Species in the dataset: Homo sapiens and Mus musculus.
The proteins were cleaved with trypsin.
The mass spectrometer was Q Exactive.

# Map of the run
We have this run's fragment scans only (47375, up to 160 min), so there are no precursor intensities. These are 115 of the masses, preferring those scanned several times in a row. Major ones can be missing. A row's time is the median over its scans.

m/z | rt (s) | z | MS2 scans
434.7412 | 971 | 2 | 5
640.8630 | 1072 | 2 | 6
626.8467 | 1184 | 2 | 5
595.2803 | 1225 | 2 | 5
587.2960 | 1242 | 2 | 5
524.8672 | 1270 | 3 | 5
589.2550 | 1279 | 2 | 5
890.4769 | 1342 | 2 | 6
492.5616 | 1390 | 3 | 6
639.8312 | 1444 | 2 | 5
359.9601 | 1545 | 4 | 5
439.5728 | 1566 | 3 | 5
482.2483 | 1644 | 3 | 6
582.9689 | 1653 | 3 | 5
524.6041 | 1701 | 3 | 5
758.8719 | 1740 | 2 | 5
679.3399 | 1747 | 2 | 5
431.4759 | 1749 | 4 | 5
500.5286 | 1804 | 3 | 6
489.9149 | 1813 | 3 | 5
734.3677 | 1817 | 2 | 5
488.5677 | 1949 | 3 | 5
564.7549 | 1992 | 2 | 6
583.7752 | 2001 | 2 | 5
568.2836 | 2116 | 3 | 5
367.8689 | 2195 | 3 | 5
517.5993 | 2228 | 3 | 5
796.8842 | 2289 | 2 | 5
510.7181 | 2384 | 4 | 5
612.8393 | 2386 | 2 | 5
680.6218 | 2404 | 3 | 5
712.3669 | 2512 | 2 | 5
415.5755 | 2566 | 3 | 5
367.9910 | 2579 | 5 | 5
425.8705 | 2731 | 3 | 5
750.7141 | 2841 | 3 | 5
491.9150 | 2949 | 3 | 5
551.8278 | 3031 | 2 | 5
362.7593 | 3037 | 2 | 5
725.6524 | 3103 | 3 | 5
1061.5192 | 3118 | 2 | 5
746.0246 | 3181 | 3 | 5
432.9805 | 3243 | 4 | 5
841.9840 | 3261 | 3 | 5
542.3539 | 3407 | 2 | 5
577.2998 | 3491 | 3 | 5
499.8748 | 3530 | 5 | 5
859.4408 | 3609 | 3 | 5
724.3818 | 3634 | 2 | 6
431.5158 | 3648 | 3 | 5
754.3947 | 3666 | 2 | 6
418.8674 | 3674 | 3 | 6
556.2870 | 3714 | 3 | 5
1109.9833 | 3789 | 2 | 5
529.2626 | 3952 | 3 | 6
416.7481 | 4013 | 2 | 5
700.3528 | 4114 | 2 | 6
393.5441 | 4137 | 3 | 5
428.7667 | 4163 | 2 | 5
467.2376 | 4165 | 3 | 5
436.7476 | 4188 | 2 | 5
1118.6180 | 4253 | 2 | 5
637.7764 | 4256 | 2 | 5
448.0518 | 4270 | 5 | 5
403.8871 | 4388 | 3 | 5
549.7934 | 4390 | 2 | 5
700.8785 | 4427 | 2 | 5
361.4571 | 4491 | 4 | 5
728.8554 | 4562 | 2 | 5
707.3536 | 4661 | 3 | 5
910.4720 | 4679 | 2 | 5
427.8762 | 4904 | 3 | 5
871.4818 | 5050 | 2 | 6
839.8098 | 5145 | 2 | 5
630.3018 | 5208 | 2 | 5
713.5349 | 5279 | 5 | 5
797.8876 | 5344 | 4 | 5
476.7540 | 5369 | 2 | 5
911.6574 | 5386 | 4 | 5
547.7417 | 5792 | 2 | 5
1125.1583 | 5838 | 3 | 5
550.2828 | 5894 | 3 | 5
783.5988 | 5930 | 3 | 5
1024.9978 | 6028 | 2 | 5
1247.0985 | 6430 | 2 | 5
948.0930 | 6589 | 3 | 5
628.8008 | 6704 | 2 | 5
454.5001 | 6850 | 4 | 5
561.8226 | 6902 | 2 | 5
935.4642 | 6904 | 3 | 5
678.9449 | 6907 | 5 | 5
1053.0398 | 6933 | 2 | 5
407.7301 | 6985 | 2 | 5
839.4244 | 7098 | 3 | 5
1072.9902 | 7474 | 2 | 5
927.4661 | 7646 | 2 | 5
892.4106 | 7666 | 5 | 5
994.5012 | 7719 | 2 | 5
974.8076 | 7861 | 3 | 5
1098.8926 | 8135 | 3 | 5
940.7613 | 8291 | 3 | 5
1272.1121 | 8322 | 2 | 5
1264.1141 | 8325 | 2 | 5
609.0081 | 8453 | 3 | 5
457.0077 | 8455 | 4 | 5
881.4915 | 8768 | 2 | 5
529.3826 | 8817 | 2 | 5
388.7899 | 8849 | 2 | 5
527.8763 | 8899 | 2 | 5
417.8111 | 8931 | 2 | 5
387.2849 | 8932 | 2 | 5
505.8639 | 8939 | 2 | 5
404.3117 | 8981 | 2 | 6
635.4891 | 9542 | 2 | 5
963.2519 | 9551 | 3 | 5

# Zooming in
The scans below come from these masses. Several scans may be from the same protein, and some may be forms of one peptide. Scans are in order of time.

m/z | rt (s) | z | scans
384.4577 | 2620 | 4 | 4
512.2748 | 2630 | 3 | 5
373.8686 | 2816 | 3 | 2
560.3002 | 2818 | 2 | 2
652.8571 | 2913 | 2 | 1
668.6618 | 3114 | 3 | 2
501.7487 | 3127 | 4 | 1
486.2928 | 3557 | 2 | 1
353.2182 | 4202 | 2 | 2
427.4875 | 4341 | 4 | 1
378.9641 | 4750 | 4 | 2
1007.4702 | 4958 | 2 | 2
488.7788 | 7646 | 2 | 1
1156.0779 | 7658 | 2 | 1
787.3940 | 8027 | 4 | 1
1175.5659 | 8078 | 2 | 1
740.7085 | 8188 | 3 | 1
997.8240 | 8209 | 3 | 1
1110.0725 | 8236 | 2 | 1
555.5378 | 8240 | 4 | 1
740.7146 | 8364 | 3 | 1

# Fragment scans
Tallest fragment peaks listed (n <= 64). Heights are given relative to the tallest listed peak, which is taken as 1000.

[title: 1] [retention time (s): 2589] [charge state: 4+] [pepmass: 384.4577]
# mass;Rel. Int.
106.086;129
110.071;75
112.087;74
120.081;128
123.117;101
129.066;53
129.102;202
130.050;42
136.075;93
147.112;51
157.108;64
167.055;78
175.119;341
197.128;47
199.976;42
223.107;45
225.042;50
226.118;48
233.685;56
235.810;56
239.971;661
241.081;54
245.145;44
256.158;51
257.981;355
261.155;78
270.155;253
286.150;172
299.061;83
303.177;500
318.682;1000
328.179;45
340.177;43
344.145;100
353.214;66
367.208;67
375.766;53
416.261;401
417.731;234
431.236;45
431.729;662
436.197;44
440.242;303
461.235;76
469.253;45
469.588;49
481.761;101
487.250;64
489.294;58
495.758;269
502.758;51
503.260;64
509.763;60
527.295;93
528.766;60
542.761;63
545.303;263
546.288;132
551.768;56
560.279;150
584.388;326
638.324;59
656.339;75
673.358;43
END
Fragment annotation:
* 318.68 = b5++
* 431.73 = b7++
* 303.18 = y2
* 416.26 = y3
* 175.12 = y1
* 495.76 = b8++
* 545.30 = y4
* 270.16 = b4++
* 286.15 = y2-NH3
* 560.28 = b9++
* 527.30 = y4-H2O
* 656.34 = y5-NH3
* 112.09 = immonium R-NH3
* 367.21 = b6++
* 157.11 = y1-H2O
* 487.25 = b8-NH3++
* 551.77 = b9-NH3++
* 328.18 = y5-H2O++
* 673.36 = y5
Peptide candidates:
  RPREPPEQELQR, probability 99%
Protein: Retinitis pigmentosa 9 protein (RP9, Q8TA86, Homo sapiens)

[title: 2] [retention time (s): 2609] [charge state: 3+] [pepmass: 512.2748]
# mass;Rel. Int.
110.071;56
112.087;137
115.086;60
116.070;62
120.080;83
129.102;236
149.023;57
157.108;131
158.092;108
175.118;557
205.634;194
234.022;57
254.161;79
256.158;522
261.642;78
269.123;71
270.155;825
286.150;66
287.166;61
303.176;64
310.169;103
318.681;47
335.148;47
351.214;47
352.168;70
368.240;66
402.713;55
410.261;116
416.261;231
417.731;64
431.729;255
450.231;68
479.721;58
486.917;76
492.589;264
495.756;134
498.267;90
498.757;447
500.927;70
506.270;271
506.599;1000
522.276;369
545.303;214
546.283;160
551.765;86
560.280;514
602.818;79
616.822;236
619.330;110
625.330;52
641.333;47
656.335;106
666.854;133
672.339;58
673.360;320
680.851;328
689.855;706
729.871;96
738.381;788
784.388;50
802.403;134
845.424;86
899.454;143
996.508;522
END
Same neutral mass as scan 1, in a different charge state and at about the same time. Recurring here: that scan's b7++, b8++, b9++, y1, y2, y3, y4 and y5.
Fragment annotation:
* 506.60 = p-NH3+++
* 270.16 = b4++
* 689.86 = y11++
* 175.12 = y1
* 996.51 = y8
* 560.28 = b9++
* 498.76 = y8++
* 522.28 = b4-NH3
* 680.85 = b11++
* 673.36 = y5
* 506.27 = p-H2O+++
* 431.73 = b7++
* 616.82 = b10++
* 416.26 = y3
* 545.30 = y4
* 205.63 = b3++
* 899.45 = y7
* 112.09 = immonium R-NH3
* 495.76 = b8++
* 802.40 = y6
* 157.11 = y1-H2O
* 410.26 = b3
* 619.33 = b5-NH3
* 158.09 = y1-NH3
* 656.34 = y5-NH3
* 310.17 = b5-NH3++
* 845.42 = b7-NH3
* 551.77 = b9-NH3++
* 254.16 = b2
* 261.64 = b4-NH3++
* 450.23 = y7++
* 286.15 = y2-NH3
* 303.18 = y2
* 672.34 = b11-NH3++
* 784.39 = y6-H2O
* 318.68 = b5++
* 641.33 = y10++
Peptide candidates:
  RPREPPEQELQR, probability 99%
Protein: Retinitis pigmentosa 9 protein (RP9, Q8TA86, Homo sapiens)

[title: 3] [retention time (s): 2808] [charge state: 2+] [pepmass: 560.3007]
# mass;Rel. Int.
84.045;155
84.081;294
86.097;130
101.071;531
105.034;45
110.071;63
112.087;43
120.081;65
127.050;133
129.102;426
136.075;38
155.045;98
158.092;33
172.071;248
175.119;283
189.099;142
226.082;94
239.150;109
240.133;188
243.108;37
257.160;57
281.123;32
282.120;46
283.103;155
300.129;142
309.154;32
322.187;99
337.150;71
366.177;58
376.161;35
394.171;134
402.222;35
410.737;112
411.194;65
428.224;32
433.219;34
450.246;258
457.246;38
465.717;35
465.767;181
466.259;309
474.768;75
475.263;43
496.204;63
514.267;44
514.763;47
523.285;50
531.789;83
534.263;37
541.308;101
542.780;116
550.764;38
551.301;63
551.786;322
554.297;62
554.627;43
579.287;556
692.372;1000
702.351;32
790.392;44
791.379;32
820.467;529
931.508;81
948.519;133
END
Fragment annotation:
* 692.37 = y5
* 579.29 = y4
* 101.07 = immonium Q
* 820.47 = y6
* 551.79 = p-NH3++
* 84.08 = immonium K-NH3
* 175.12 = y1
* 450.25 = y3
* 172.07 = b2
* 283.10 = b3-NH3
* 84.05 = immonium E-H2O
* 300.13 = b3
* 948.52 = y7
* 86.10 = immonium L/I
* 410.74 = y6++
* 541.31 = b5
* 322.19 = y2
* 155.05 = b2-NH3
* 531.79 = y8++
* 474.77 = y7++
* 120.08 = immonium F
* 411.19 = b4-NH3
* 257.16 = int. QK
* 282.12 = b3-H2O
* 112.09 = immonium R-NH3
* 243.11 = int. NQ
* 402.22 = y6-NH3++
* 433.22 = y3-NH3
* 158.09 = y1-NH3
* 428.22 = b4
Peptide candidates:
  GNQKLEQFR, probability 99%
Protein: Retinitis pigmentosa 9 protein (RP9, Q8TA86, Homo sapiens)

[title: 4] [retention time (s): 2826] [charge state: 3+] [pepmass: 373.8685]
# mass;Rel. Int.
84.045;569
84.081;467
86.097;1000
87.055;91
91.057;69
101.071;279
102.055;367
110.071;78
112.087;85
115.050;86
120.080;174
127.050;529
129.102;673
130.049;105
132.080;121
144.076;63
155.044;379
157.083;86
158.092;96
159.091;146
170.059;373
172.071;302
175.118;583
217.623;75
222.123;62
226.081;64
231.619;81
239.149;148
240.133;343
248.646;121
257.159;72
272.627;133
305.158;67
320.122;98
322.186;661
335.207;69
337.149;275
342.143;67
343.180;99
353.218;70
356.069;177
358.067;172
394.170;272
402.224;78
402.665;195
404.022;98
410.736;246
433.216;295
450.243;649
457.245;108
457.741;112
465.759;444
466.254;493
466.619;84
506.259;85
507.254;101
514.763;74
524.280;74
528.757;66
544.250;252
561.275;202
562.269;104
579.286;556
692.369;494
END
The same neutral mass as scan 3, at another charge and at about the same time. Recurring here: that scan's b2, y1, y2, y3, y4, y5 and y6++.
Fragment annotation:
* 86.10 = immonium L/I
* 322.19 = y2
* 450.24 = y3
* 175.12 = y1
* 84.05 = immonium E-H2O
* 579.29 = y4
* 692.37 = y5
* 466.25 = y7-NH3++
* 84.08 = immonium K-NH3
* 465.76 = y7-H2O++
* 155.04 = b2-NH3
* 102.06 = immonium E
* 172.07 = b2
* 433.22 = y3-NH3
* 101.07 = immonium Q
* 410.74 = y6++
* 561.28 = y4-H2O
* 120.08 = immonium F
* 158.09 = y1-NH3
* 87.06 = immonium N
* 112.09 = immonium R-NH3
* 402.22 = y6-NH3++
* 524.28 = b5-NH3
* 257.16 = int. QK
* 305.16 = y2-NH3
* 144.08 = a2
Peptide candidates:
  GNQKLEQFR, probability 99%
Protein: Retinitis pigmentosa 9 protein (RP9, Q8TA86, Homo sapiens)

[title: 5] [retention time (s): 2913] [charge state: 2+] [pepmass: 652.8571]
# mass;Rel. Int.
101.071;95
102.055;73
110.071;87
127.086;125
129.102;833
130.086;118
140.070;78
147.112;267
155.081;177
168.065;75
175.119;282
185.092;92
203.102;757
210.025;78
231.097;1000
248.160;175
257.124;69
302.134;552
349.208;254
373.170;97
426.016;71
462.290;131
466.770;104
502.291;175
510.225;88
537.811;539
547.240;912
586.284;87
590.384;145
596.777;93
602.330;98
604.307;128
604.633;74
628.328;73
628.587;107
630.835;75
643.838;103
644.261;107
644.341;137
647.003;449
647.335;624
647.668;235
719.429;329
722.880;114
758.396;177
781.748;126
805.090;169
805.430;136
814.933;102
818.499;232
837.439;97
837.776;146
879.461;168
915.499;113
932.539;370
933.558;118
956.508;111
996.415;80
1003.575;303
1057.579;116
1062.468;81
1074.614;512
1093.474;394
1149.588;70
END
Fragment annotation:
* 231.10 = b2
* 129.10 = y1-H2O
* 203.10 = a2
* 302.13 = b3
* 537.81 = y10++
* 1074.61 = y10
* 932.54 = y8
* 719.43 = y6
* 1003.58 = y9
* 147.11 = y1
* 349.21 = y3
* 818.50 = y7
* 248.16 = y2
* 502.29 = y9++
* 590.38 = y5
* 644.34 = p-NH3++
* 462.29 = y4
* 130.09 = y1-NH3
* 1057.58 = y10-NH3
* 956.51 = b9
* 466.77 = y8++
* 602.33 = y11++
* 373.17 = b4
* 586.28 = b6
* 102.06 = immonium E
* 257.12 = int. AAN
Peptide candidates:
  TEAANVEKITTK, probability 99%
Protein: Regulator of nonsense transcripts 1 (UPF1, Q92900, Homo sapiens)

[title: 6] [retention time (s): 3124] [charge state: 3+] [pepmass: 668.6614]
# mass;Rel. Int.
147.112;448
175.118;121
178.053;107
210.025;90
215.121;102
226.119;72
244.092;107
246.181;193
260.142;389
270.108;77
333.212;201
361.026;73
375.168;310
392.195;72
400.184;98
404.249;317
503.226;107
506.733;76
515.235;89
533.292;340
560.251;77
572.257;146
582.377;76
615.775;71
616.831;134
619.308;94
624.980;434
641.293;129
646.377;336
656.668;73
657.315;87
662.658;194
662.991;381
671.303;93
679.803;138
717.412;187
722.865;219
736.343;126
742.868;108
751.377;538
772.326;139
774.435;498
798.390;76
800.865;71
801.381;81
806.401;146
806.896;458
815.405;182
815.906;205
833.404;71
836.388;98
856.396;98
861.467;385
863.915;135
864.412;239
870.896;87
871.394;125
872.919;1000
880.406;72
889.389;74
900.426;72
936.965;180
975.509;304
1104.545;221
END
Fragment annotation:
* 872.92 = y17++
* 751.38 = y15++
* 774.44 = y8
* 806.90 = y16-NH3++
* 147.11 = y1
* 624.98 = y18+++
* 260.14 = b2
* 861.47 = y9
* 662.99 = p-NH3+++
* 533.29 = y5
* 646.38 = y6
* 404.25 = y4
* 375.17 = b3
* 975.51 = y10
* 864.41 = y17-NH3++
* 1104.55 = y11
* 722.87 = y14++
* 815.91 = y16++ isotope
* 333.21 = y3
* 662.66 = p-H2O+++
* 246.18 = y2
* 717.41 = y7
* 815.41 = y16++
* 936.97 = y18++
* 806.40 = y16-H2O++
* 572.26 = b10++
* 772.33 = b7
* 679.80 = b13++
* 863.92 = y17-H2O++
* 616.83 = y12++
* 736.34 = b14++
* 871.39 = b17-NH3++
* 742.87 = y15-NH3++
* 503.23 = b4
* 244.09 = int. DQ
* 836.39 = b16++
* 515.24 = b9++
* 870.90 = b17-H2O++
* 560.25 = b5
* 270.11 = int. GPD
* 900.43 = b8
* 615.78 = b11++
* 800.87 = b15++
Peptide candidates:
  MKDQGPDKENSGAIEASVK, probability 99%
Protein: Protein virilizer homolog (VIRMA, Q69YN4, Homo sapiens)

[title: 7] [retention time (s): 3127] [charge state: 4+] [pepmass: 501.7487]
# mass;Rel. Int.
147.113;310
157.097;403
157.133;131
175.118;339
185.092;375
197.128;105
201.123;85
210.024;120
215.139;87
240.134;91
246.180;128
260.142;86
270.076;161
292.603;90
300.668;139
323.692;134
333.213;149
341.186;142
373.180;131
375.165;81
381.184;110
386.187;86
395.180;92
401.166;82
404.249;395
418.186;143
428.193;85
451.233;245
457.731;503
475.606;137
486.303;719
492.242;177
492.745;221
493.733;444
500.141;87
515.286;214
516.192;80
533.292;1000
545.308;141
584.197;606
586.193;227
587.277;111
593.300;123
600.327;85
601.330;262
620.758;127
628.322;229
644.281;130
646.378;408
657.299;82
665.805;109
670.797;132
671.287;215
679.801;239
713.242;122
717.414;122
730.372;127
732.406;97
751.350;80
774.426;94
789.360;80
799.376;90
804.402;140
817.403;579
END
The same neutral mass as scan 6, in a different charge state and at about the same time. Shared peaks include that scan's y1, y2, y3, y4, y5, y6, y7 and y8.
Fragment annotation:
* 533.29 = y5
* 646.38 = y6
* 404.25 = y4
* 147.11 = y1
* 679.80 = b13++
* 671.29 = b13-NH3++
* 515.29 = y5-H2O
* 333.21 = y3
* 323.69 = y6++
* 670.80 = b13-H2O++
* 644.28 = b12++
* 246.18 = y2
* 717.41 = y7
* 774.43 = y8
* 260.14 = b2
* 657.30 = b6
* 375.17 = b3
Peptide candidates:
  MKDQGPDKENSGAIEASVK, probability 99%
Protein: Protein virilizer homolog (VIRMA, Q69YN4, Homo sapiens)

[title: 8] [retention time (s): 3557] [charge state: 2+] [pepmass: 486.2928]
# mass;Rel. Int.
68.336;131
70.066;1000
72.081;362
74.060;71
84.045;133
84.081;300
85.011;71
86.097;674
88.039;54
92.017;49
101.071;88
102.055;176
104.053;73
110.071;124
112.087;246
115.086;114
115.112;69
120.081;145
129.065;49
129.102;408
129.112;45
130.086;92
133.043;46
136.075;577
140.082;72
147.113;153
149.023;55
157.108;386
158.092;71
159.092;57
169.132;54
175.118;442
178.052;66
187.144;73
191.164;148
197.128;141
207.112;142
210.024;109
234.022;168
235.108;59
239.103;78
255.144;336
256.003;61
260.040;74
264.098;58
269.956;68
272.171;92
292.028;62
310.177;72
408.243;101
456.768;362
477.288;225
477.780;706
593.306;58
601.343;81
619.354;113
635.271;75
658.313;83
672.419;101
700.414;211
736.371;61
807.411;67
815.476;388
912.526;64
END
Fragment annotation:
* 70.07 = immonium P
* 477.78 = p-NH3++
* 175.12 = y1
* 815.48 = y7
* 157.11 = y1-H2O
* 72.08 = immonium V
* 255.14 = y2-NH3
* 112.09 = immonium R-NH3
* 477.29 = p-H2O++
* 700.41 = b6
* 120.08 = immonium F
* 197.13 = int. PV
* 619.35 = y5
* 408.24 = y7++
* 672.42 = a6
* 272.17 = y2
* 601.34 = b5
* 74.06 = immonium T
* 158.09 = y1-NH3
* 169.13 = int. PV-CO
* 129.11 = a1
Peptide candidates:
  RPVTFVPR, probability 98%

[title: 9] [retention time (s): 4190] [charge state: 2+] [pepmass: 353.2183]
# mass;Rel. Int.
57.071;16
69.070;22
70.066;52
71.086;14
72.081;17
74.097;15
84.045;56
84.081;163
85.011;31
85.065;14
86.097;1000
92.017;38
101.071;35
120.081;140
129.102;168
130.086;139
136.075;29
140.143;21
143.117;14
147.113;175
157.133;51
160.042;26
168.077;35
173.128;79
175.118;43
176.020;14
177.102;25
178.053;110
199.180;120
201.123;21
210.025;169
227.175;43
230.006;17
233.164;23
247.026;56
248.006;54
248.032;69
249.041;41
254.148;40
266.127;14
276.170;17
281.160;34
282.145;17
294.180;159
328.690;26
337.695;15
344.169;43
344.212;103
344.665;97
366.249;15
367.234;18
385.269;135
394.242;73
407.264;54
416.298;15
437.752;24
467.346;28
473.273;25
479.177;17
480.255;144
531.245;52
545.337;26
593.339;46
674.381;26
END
Fragment annotation:
* 86.10 = immonium L/I
* 147.11 = y1
* 129.10 = y1-H2O
* 84.08 = immonium K-NH3
* 294.18 = y2
* 120.08 = immonium F
* 130.09 = y1-NH3
* 199.18 = int. IL-CO
* 344.21 = p-H2O++
* 394.24 = b5-H2O
* 407.26 = y3
* 227.18 = int. IL
* 101.07 = a2
* 168.08 = b3-H2O
* 281.16 = b4-H2O
* 276.17 = y2-H2O
Peptide candidates:
  AGGILFK, probability 80%
Protein: Synemin (Synm, Q8BPR2, Mus musculus) (or a close relative), if the peptide is right

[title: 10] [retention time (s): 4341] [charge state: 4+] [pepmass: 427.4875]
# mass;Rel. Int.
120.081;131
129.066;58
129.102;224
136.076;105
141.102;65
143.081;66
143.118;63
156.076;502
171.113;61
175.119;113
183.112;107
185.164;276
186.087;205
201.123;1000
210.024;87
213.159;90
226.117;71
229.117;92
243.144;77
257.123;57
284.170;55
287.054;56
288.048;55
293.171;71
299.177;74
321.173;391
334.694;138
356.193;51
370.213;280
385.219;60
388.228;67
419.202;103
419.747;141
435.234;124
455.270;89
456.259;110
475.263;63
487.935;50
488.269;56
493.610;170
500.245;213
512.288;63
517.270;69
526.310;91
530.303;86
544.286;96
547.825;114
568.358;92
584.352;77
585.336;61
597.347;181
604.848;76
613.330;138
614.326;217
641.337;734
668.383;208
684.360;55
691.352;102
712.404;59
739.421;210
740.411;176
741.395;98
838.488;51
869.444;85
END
Fragment annotation:
* 370.21 = b5
* 186.09 = b3
* 175.12 = y1
* 129.07 = b2
* 257.12 = b4
Peptide candidates:
  AGGALELLLAEGPGPAGGR with an M+1 precursor, probability 15%
  LLGGPGPRAGDVASAAAAR, probability 15%
The fragments do not clearly separate these candidates.
Protein: Meteorin (METRN, Q9UJH8, Homo sapiens), if the peptide is right

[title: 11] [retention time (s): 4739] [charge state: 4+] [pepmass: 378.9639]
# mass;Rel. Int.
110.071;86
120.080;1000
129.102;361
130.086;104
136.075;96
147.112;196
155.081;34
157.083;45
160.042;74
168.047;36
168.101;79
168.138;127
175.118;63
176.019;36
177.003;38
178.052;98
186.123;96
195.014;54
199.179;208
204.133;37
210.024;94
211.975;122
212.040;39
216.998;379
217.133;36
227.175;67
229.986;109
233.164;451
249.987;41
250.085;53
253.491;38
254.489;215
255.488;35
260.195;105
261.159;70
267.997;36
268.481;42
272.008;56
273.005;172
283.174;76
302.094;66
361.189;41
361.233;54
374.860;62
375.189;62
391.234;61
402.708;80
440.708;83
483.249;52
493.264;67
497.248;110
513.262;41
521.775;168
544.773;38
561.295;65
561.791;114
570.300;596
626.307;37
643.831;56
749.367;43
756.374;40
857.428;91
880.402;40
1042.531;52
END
Fragment annotation:
* 120.08 = immonium F
* 570.30 = y10++
* 233.16 = int. LF-CO
* 129.10 = y1-H2O
* 199.18 = a2
* 147.11 = y1
* 521.78 = y9++
* 561.79 = y10-NH3++
* 260.20 = y2
* 130.09 = y1-NH3
* 186.12 = int. GK
* 857.43 = y7
* 110.07 = immonium H
* 283.17 = int. PGK
* 261.16 = int. LF
* 227.18 = b2
* 493.26 = y8++
* 561.30 = y10-H2O++
* 391.23 = y3
* 643.83 = y11++
* 1042.53 = y9
* 513.26 = y9-NH3++
* 756.37 = y6
* 155.08 = int. PG
Peptide candidates:
  ILFPGKTNNHMLK, probability 99%
Protein: Serine/threonine-protein kinase PRP4 homolog (PRP4K, Q13523, Homo sapiens)

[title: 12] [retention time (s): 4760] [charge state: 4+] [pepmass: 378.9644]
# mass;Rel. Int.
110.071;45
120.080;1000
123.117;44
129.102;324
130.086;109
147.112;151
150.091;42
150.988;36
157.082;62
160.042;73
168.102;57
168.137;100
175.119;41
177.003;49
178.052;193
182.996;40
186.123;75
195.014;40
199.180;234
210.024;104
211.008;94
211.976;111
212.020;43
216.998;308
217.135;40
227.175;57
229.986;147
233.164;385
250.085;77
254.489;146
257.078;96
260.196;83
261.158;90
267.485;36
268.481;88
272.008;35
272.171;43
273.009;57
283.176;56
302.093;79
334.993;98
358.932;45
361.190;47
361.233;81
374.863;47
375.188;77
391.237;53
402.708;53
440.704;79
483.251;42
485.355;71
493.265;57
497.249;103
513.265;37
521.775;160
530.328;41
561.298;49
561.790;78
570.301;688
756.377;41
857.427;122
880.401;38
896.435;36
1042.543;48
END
Same precursor as scan 11 and at about the same time. Shared peaks include scan 11's y2, y3, y6, y7, y8++, y9, y9++ and y10++.
Fragment annotation:
* 120.08 = immonium F
* 570.30 = y10++
* 233.16 = int. LF-CO
* 129.10 = y1-H2O
* 199.18 = a2
* 521.78 = y9++
* 147.11 = y1
* 857.43 = y7
* 130.09 = y1-NH3
* 261.16 = int. LF
* 260.20 = y2
* 561.79 = y10-NH3++
* 186.12 = int. GK
* 493.27 = y8++
* 227.18 = b2
* 283.18 = int. PGK
* 391.24 = y3
* 561.30 = y10-H2O++
* 1042.54 = y9
* 110.07 = immonium H
* 756.38 = y6
* 513.27 = y9-NH3++
Peptide candidates:
  ILFPGKTNNHMLK, probability 99%
Protein: Serine/threonine-protein kinase PRP4 homolog (PRP4K, Q13523, Homo sapiens)

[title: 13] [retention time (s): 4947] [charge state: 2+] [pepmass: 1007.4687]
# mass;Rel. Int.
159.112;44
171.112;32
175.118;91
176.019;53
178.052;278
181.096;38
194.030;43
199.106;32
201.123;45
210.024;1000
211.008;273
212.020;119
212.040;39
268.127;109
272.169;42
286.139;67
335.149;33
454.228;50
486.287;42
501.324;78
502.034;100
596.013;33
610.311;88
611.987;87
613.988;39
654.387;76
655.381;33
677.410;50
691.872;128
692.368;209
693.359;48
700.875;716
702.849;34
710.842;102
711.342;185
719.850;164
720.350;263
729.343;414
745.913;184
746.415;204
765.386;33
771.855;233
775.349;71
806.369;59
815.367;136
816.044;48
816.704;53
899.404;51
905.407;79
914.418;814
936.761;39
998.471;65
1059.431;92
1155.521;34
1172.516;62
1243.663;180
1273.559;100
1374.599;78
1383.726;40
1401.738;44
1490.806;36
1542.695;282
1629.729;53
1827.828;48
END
Fragment annotation:
* 914.42 = y16++
* 1542.70 = y13
* 771.86 = y13++
* 815.37 = y14++
* 268.13 = int. PTS-H2O
* 1273.56 = y10
* 1059.43 = y8
* 175.12 = y1
* 610.31 = y4
* 905.41 = y16-H2O++
* 1374.60 = y11
* 286.14 = int. PTS
* 998.47 = p-H2O++
* 1172.52 = y9
* 806.37 = y14-H2O++
* 1629.73 = y14
* 899.40 = y7
* 454.23 = b5-H2O
* 1827.83 = y16
* 159.11 = a2
* 335.15 = y2
Peptide candidates:
  SVPTSPATTIC(+57.02)SSDKFC(+57.02)R, probability 99%

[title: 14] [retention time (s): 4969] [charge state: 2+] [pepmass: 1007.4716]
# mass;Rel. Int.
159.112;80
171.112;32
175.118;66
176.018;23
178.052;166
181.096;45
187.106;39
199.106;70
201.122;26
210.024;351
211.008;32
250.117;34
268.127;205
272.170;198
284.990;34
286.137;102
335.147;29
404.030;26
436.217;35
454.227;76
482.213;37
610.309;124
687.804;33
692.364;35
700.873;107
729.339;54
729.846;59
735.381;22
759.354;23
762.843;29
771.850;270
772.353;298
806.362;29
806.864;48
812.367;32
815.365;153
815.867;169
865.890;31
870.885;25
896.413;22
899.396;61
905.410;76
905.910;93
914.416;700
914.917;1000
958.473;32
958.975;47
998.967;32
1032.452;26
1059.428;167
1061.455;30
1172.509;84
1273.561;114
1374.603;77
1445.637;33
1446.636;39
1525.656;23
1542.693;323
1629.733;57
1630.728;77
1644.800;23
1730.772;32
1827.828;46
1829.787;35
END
Same precursor as scan 13 and at about the same time. Recurring here: scan 13's y10, y11, y13, y13++, y14, y14++, y16 and y16++.
Fragment annotation:
* 914.92 = y16++ isotope
* 914.42 = y16++
* 1542.69 = y13
* 772.35 = y13++ isotope
* 771.85 = y13++
* 268.13 = int. PTS-H2O
* 815.87 = y14++ isotope
* 1059.43 = y8
* 815.37 = y14++
* 610.31 = y4
* 1273.56 = y10
* 286.14 = int. PTS
* 905.91 = y16-NH3++
* 1172.51 = y9
* 159.11 = a2
* 1630.73 = y14 isotope
* 1374.60 = y11
* 454.23 = b5-H2O
* 905.41 = y16-H2O++
* 199.11 = int. PT
* 175.12 = y1
* 899.40 = y7
* 1629.73 = y14
* 806.86 = y14-H2O++ isotope
* 1827.83 = y16
* 181.10 = int. PT-H2O
* 1446.64 = y12 isotope
* 187.11 = b2
* 482.21 = y3
* 687.80 = y11++
* 1445.64 = y12
* 812.37 = y6
* 171.11 = int. PT-CO
* 1730.77 = y15
* 865.89 = y15++
* 806.36 = y14-H2O++
* 762.84 = y13-H2O++
* 335.15 = y2
* 1525.66 = y13-NH3
Peptide candidates:
  SVPTSPATTIC(+57.02)SSDKFC(+57.02)R, probability 99%

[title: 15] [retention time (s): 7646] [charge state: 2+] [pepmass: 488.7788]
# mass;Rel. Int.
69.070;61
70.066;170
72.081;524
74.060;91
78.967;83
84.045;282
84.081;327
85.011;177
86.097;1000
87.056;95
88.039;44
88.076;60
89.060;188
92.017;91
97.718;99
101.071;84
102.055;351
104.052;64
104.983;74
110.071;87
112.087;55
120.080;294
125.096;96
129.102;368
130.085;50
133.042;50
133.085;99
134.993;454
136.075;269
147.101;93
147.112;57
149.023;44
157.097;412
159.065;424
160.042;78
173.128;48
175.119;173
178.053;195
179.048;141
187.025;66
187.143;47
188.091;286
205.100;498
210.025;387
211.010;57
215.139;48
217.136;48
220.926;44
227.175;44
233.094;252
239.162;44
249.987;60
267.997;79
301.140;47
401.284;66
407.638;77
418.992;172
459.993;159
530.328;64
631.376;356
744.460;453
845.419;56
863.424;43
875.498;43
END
Fragment annotation:
* 86.10 = immonium L/I
* 205.10 = a2
* 744.46 = y6
* 631.38 = y5
* 102.06 = immonium E
* 84.05 = immonium E-H2O
* 233.09 = b2
* 175.12 = y1
* 74.06 = a1
* 401.28 = y3
* 104.05 = immonium M
* 530.33 = y4
* 112.09 = immonium R-NH3
* 875.50 = y7
Peptide candidates:
  TMLTELLR, probability 99%
Protein: Protein virilizer homolog (VIRMA, Q69YN4, Homo sapiens)

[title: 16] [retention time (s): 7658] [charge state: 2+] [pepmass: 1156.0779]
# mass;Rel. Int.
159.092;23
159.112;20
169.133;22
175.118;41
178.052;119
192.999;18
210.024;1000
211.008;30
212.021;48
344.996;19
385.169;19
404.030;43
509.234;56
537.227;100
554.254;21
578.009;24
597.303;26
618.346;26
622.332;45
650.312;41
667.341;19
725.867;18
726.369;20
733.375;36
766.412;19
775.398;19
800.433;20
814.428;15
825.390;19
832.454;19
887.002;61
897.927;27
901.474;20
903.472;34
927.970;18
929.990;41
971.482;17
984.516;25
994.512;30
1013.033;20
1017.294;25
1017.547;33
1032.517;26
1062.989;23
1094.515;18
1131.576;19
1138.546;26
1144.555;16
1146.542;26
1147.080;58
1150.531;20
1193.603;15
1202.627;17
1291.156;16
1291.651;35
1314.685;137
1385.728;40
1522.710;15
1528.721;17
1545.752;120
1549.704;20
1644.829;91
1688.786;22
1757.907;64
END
Fragment annotation:
* 1314.69 = y12
* 1545.75 = y14
* 537.23 = b6-NH3
* 1644.83 = y15
* 1757.91 = y16
* 1147.08 = p-H2O++
* 650.31 = b7-NH3
* 1385.73 = y13
* 733.38 = y6
* 903.47 = y8
* 618.35 = y5
* 554.25 = b6
* 667.34 = b7
* 832.45 = y7
* 766.41 = b8
* 1094.52 = b11
* 1528.72 = y14-NH3
* 814.43 = y7-H2O
Peptide candidates:
  QGN(+0.98)GPVLVC(+57.02)APSNIAVDQLTEK, probability 90%
Protein: Regulator of nonsense transcripts 1 (UPF1, Q92900, Homo sapiens)

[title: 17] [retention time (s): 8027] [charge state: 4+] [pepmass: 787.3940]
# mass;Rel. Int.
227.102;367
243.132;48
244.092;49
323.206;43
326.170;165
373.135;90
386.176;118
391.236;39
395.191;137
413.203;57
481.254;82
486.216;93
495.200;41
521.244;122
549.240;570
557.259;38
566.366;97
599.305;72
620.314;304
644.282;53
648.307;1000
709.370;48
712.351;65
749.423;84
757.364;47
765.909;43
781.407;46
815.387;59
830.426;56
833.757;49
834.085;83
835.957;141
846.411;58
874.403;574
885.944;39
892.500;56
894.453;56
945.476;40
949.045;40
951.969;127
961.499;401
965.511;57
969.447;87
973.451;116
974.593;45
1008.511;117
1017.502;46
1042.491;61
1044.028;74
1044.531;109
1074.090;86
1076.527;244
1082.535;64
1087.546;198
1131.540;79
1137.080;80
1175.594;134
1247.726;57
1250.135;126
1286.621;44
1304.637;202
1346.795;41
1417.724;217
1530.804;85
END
Fragment annotation:
* 648.31 = b5
* 874.40 = b7
* 549.24 = b4
* 961.50 = y8
* 227.10 = int. PE
* 620.31 = a5
* 1076.53 = y9
* 1417.72 = y12
* 1304.64 = y11
* 1087.55 = y19++
* 326.17 = int. VPE
* 1175.59 = y10
* 951.97 = y16++
* 1250.14 = y22++
* 521.24 = a4
* 386.18 = b3
* 1008.51 = y17++
* 1044.53 = y18++ isotope
* 486.22 = int. LDQE
* 373.14 = int. DQE
* 1530.80 = y13
* 749.42 = y6
* 834.09 = y22+++ isotope
* 481.25 = y8++
* 1137.08 = y20++
* 1131.54 = b10
* 1044.03 = y18++
* 1042.49 = b9-H2O
* 846.41 = a7
* 413.20 = int. PEVS
* 830.43 = y14++
* 894.45 = y15++
* 244.09 = int. DQ
* 833.76 = y22+++
* 243.13 = int. EI
* 709.37 = y12++
* 1286.62 = y11-H2O
* 765.91 = y13++
* 391.24 = y3
* 885.94 = y15-NH3++
Peptide candidates:
  RDNYVPEVSALDQEIIEVDPDTKEMLK, probability 99%
Protein: Small ribosomal subunit protein eS17 (RPS17, P08708, Homo sapiens)

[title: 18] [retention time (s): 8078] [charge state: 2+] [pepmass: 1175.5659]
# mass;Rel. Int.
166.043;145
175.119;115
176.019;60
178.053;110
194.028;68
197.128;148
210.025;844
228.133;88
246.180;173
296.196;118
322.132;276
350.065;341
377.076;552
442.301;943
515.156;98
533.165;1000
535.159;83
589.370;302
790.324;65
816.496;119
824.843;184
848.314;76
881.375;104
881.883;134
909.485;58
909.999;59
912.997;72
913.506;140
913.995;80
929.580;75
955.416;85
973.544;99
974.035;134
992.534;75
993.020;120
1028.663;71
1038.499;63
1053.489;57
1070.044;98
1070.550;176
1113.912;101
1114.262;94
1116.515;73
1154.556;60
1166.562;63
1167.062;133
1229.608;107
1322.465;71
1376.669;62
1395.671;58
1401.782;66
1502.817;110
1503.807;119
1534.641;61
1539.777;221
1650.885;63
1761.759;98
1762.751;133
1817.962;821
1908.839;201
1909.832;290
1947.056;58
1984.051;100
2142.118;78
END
Fragment annotation: no assignments
Peptide candidates: none found

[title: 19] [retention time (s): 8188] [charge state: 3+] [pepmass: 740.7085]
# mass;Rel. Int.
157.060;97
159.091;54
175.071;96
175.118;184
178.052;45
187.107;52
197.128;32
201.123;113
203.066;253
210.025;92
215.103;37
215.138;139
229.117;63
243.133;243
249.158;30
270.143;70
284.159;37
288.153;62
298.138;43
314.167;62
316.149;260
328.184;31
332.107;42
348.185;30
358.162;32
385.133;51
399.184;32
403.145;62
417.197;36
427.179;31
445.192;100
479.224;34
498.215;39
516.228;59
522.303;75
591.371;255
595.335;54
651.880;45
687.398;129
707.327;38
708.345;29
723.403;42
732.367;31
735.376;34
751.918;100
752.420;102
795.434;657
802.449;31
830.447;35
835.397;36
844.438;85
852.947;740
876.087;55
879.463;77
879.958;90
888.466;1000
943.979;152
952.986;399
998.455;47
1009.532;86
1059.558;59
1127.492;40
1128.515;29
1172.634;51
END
Fragment annotation:
* 888.47 = y15++
* 852.95 = y14++
* 795.43 = y13++
* 952.99 = y16++
* 316.15 = b3
* 591.37 = y4
* 203.07 = b2
* 243.13 = int. LE
* 175.12 = y1
* 943.98 = y16-H2O++
* 215.14 = int. LE-CO
* 687.40 = y11++
* 201.12 = int. DL-CO
* 752.42 = y12++ isotope
* 751.92 = y12++
* 445.19 = b4
* 175.07 = a2
* 879.96 = y15-NH3++
* 1009.53 = y17++
* 844.44 = y14-NH3++
* 879.46 = y15-H2O++
* 229.12 = int. DL
* 403.15 = int. EAN(+0.98)S
* 288.15 = a3
* 516.23 = b5
* 1059.56 = y8-NH3
* 595.34 = y9++
* 1172.63 = y9-NH3
* 651.88 = y10++
* 298.14 = b3-H2O
* 332.11 = int. N(+0.98)SE
* 498.22 = b5-H2O
* 417.20 = a4
* 358.16 = int. DLE
* 427.18 = b4-H2O
* 802.45 = y6-NH3
Peptide candidates:
  SDLEAN(+0.98)SEALIQEIDFLRR, probability 99%

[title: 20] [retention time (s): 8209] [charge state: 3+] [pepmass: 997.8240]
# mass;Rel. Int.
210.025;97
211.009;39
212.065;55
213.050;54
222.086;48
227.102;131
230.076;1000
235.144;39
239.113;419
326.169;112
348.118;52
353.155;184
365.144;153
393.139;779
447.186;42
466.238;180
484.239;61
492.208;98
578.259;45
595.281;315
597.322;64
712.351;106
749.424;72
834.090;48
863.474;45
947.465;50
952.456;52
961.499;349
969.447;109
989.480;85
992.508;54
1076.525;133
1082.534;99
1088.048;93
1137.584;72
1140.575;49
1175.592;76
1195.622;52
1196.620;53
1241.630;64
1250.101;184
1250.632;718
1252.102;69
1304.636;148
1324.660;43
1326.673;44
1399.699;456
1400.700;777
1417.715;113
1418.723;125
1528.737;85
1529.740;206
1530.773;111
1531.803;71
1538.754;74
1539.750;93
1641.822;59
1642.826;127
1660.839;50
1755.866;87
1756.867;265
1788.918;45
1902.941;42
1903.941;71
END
Compared with scan 17, this peptide measures about 155.10 Da lighter. Recurring here: scan 17's y6, y8, y9, y10, y11 and y12.
Fragment annotation:
* 230.08 = b2
* 393.14 = b3
* 1400.70 = y12-NH3
* 1250.63 = y22++
* 1399.70 = y12-H2O
* 961.50 = y8
* 365.14 = a3
* 1304.64 = y11
* 1076.53 = y9
* 227.10 = int. PE
* 1642.83 = y14-NH3
* 1418.72 = y12 isotope
* 1417.72 = y12
* 326.17 = int. VPE
* 492.21 = b4
* 1088.05 = y19++
* 1175.59 = y10
* 749.42 = y6
* 1137.58 = y20++
* 1903.94 = y16
* 597.32 = int. PEVSAL
* 1241.63 = y22-H2O++
* 484.24 = int. PEVSA
* 1641.82 = y14-H2O
* 212.07 = b2-H2O
* 213.05 = b2-NH3
* 952.46 = y16++
* 1788.92 = y15
Peptide candidates:
  DNYVPEVSALDQ(+0.98)EIIEVDPDTKEMLK, probability 60%
  DNYVPEVSALDQEIIEVDPDTKEMLK with an M+1 precursor, probability 5%
The extra dalton could be deamidation or an isotope peak.
Protein: Small ribosomal subunit protein eS17 (RPS17, P08708, Homo sapiens), if the peptide is right

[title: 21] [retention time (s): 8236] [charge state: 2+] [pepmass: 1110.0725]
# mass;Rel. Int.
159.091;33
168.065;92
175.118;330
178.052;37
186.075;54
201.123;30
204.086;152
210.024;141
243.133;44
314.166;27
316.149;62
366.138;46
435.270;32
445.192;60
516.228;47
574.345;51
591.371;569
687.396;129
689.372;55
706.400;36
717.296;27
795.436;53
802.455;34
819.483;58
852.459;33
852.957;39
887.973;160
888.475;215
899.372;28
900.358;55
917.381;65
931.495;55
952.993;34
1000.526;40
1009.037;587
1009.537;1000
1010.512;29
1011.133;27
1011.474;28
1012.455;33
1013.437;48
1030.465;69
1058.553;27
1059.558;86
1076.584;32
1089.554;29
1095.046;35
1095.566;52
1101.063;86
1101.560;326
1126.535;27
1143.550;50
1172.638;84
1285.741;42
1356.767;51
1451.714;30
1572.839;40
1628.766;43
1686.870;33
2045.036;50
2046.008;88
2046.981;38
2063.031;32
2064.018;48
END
Against scan 19, this peptide measures about 0.97 Da lighter. The peaks in common include that scan's b3, b4, b5, y1, y4, y11++ and y13++. Shifted by that mass, divided by the ion's charge: that scan's y14++ to 852.46, y15++ to 887.97, y17++ to 1009.04.
Fragment annotation:
* 1009.54 = y17++ isotope
* 1009.04 = y17++
* 591.37 = y4
* 175.12 = y1
* 1101.56 = p-NH3++
* 888.48 = y15++ isotope
* 887.97 = y15++
* 687.40 = y11++
* 1101.06 = p-H2O++
* 1059.56 = y8-NH3
* 1172.64 = y9-NH3
* 1030.47 = b10
* 917.38 = b9
* 316.15 = b3
* 445.19 = b4
* 819.48 = y6
* 900.36 = b9-NH3
* 689.37 = y5-NH3
* 931.50 = y7-NH3
* 795.44 = y13++
* 574.35 = y4-NH3
* 1356.77 = y11-NH3
* 1143.55 = b11
* 1013.44 = b10-NH3
* 516.23 = b5
* 243.13 = int. LE
* 1628.77 = b15
* 1572.84 = y13-NH3
* 1000.53 = y17-NH3++
* 852.96 = y14++ isotope
* 706.40 = y5
* 802.46 = y6-NH3
* 1012.46 = b10-H2O
* 852.46 = y14++
* 1686.87 = y14-NH3
* 1076.58 = y8
* 899.37 = b9-H2O
Peptide candidates:
  SDLEANSEALIQEIDFLRR, probability 99%

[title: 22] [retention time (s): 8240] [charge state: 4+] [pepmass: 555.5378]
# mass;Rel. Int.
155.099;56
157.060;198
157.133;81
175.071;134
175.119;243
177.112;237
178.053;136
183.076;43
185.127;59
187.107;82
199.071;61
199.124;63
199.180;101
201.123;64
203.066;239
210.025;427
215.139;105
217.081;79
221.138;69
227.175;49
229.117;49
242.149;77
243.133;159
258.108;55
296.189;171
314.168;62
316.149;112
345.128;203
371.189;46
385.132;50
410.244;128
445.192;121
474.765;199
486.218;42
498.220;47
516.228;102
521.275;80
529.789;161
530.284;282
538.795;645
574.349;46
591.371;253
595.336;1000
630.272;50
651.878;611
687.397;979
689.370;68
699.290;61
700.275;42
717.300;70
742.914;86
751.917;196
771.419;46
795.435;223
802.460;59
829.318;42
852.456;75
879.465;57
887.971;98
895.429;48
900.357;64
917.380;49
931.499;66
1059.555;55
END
Same neutral mass as scan 21, at another charge and at about the same time. Shared peaks include that scan's b5, b9, y1, y4, y11++, y13++, y14++ and y15++.
Fragment annotation:
* 595.34 = y9++
* 687.40 = y11++
* 538.80 = y8++
* 651.88 = y10++
* 530.28 = y8-NH3++
* 591.37 = y4
* 175.12 = y1
* 203.07 = b2
* 795.44 = y13++
* 474.77 = y7++
* 751.92 = y12++
* 296.19 = y4++
* 529.79 = y8-H2O++
* 243.13 = int. LE
* 175.07 = a2
* 410.24 = y6++
* 445.19 = b4
* 316.15 = b3
* 215.14 = int. LE-CO
* 516.23 = b5
* 199.18 = int. LI-CO
* 887.97 = y15++
* 742.91 = y12-H2O++
* 157.13 = int. AL-CO
* 217.08 = int. SE
* 242.15 = int. IQ
* 852.46 = y14++
* 717.30 = b7
* 689.37 = y5-NH3
* 931.50 = y7-NH3
* 201.12 = int. DL-CO
* 900.36 = b9-NH3
* 314.17 = int. LEA
* 699.29 = b7-H2O
* 199.07 = int. SE-H2O
* 802.46 = y6-NH3
* 185.13 = int. AL
* 879.47 = y15-NH3++
* 1059.56 = y8-NH3
* 258.11 = int. QE
* 630.27 = b6
* 229.12 = int. DL
* 917.38 = b9
* 227.18 = int. LI
* 498.22 = b5-H2O
* 371.19 = int. IQE
* 574.35 = y4-NH3
* 829.32 = b8-NH3
* 700.28 = b7-NH3
* 486.22 = int. QEID
Peptide candidates:
  SDLEANSEALIQEIDFLRR, probability 99%

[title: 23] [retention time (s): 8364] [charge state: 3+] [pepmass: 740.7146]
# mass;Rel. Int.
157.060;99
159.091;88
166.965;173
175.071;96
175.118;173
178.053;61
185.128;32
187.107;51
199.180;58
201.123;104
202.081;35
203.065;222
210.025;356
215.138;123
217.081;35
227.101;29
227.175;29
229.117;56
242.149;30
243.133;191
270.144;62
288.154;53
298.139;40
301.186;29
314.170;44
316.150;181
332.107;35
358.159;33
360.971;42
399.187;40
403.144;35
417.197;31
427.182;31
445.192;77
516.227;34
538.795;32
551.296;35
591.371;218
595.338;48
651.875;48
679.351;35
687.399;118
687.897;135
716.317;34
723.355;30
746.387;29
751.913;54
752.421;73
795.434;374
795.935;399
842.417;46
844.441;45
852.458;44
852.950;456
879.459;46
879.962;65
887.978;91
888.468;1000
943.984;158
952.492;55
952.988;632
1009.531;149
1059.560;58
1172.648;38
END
Same precursor as scan 19, but 3 min later. The peaks in common include scan 19's y10++, y11++, y12++, y13++, y14++, y15++, y16++ and y17++.
Fragment annotation:
* 888.47 = y15++
* 952.99 = y16++
* 852.95 = y14++
* 795.94 = y13++ isotope
* 795.43 = y13++
* 203.07 = b2
* 591.37 = y4
* 243.13 = int. LE
* 316.15 = b3
* 175.12 = y1
* 943.98 = y16-H2O++
* 1009.53 = y17++
* 687.90 = y11++ isotope
* 215.14 = int. LE-CO
* 687.40 = y11++
* 201.12 = int. DL-CO
* 175.07 = a2
* 445.19 = b4
* 752.42 = y12++ isotope
* 879.96 = y15-NH3++
* 199.18 = int. LI-CO
* 1059.56 = y8-NH3
* 229.12 = int. DL
* 751.91 = y12++
* 288.15 = a3
* 595.34 = y9++
* 651.88 = y10++
* 879.46 = y15-H2O++
* 844.44 = y14-NH3++
* 314.17 = int. LEA
* 298.14 = b3-H2O
* 1172.65 = y9-NH3
* 217.08 = int. SE
* 332.11 = int. N(+0.98)SE
* 403.14 = int. EAN(+0.98)S
* 516.23 = b5
* 358.16 = int. DLE
* 538.80 = y8++
* 185.13 = int. AL
* 417.20 = a4
* 427.18 = b4-H2O
* 242.15 = int. IQ
* 227.18 = int. LI
Peptide candidates:
  SDLEAN(+0.98)SEALIQEIDFLRR, probability 90%

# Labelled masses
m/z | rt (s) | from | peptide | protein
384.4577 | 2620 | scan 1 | RPREPPEQELQR | RP9
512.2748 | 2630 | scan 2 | RPREPPEQELQR | RP9
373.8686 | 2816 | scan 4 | GNQKLEQFR | RP9
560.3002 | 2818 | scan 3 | GNQKLEQFR | RP9
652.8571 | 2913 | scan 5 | TEAANVEKITTK | UPF1
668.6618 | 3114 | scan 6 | MKDQGPDKENSGAIEASVK | VIRMA
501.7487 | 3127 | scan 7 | MKDQGPDKENSGAIEASVK | VIRMA
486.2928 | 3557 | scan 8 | RPVTFVPR | -
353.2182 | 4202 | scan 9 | AGGILFK (uncertain) | Synm (or a close relative), if the peptide is right
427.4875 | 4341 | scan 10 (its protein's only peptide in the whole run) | AGGALELLLAEGPGPAGGR with an M+1 precursor (only a guess) | METRN, if the peptide is right (rests on one peptide)
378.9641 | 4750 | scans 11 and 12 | ILFPGKTNNHMLK | PRP4K
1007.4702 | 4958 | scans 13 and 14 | SVPTSPATTIC(+57.02)SSDKFC(+57.02)R | -
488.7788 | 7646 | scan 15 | TMLTELLR | VIRMA
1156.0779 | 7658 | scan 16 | QGN(+0.98)GPVLVC(+57.02)APSNIAVDQLTEK | UPF1
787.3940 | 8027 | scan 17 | RDNYVPEVSALDQEIIEVDPDTKEMLK | RPS17
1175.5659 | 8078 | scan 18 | not assigned | -
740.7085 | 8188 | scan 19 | SDLEAN(+0.98)SEALIQEIDFLRR | -
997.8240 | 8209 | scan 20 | DNYVPEVSALDQ(+0.98)EIIEVDPDTKEMLK (uncertain) | RPS17, if the peptide is right
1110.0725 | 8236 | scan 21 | SDLEANSEALIQEIDFLRR | -
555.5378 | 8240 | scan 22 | SDLEANSEALIQEIDFLRR | -
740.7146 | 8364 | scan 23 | SDLEAN(+0.98)SEALIQEIDFLRR | -

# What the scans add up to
- Scans 1, 2, 3 and 4: 2 peptides of Retinitis pigmentosa 9 protein (RP9, Q8TA86, Homo sapiens). These scans cover residues 17-28 and 126-134 of its 221 residues.
- Scans 5 and 16: 2 peptides of Regulator of nonsense transcripts 1 (UPF1, Q92900, Homo sapiens). These scans cover residues 523-544 and 779-790 of its 1129 residues.
- Scans 6, 7 and 15: 2 peptides of Protein virilizer homolog (VIRMA, Q69YN4, Homo sapiens). These scans cover residues 366-384 and 1015-1022 of its 1812 residues.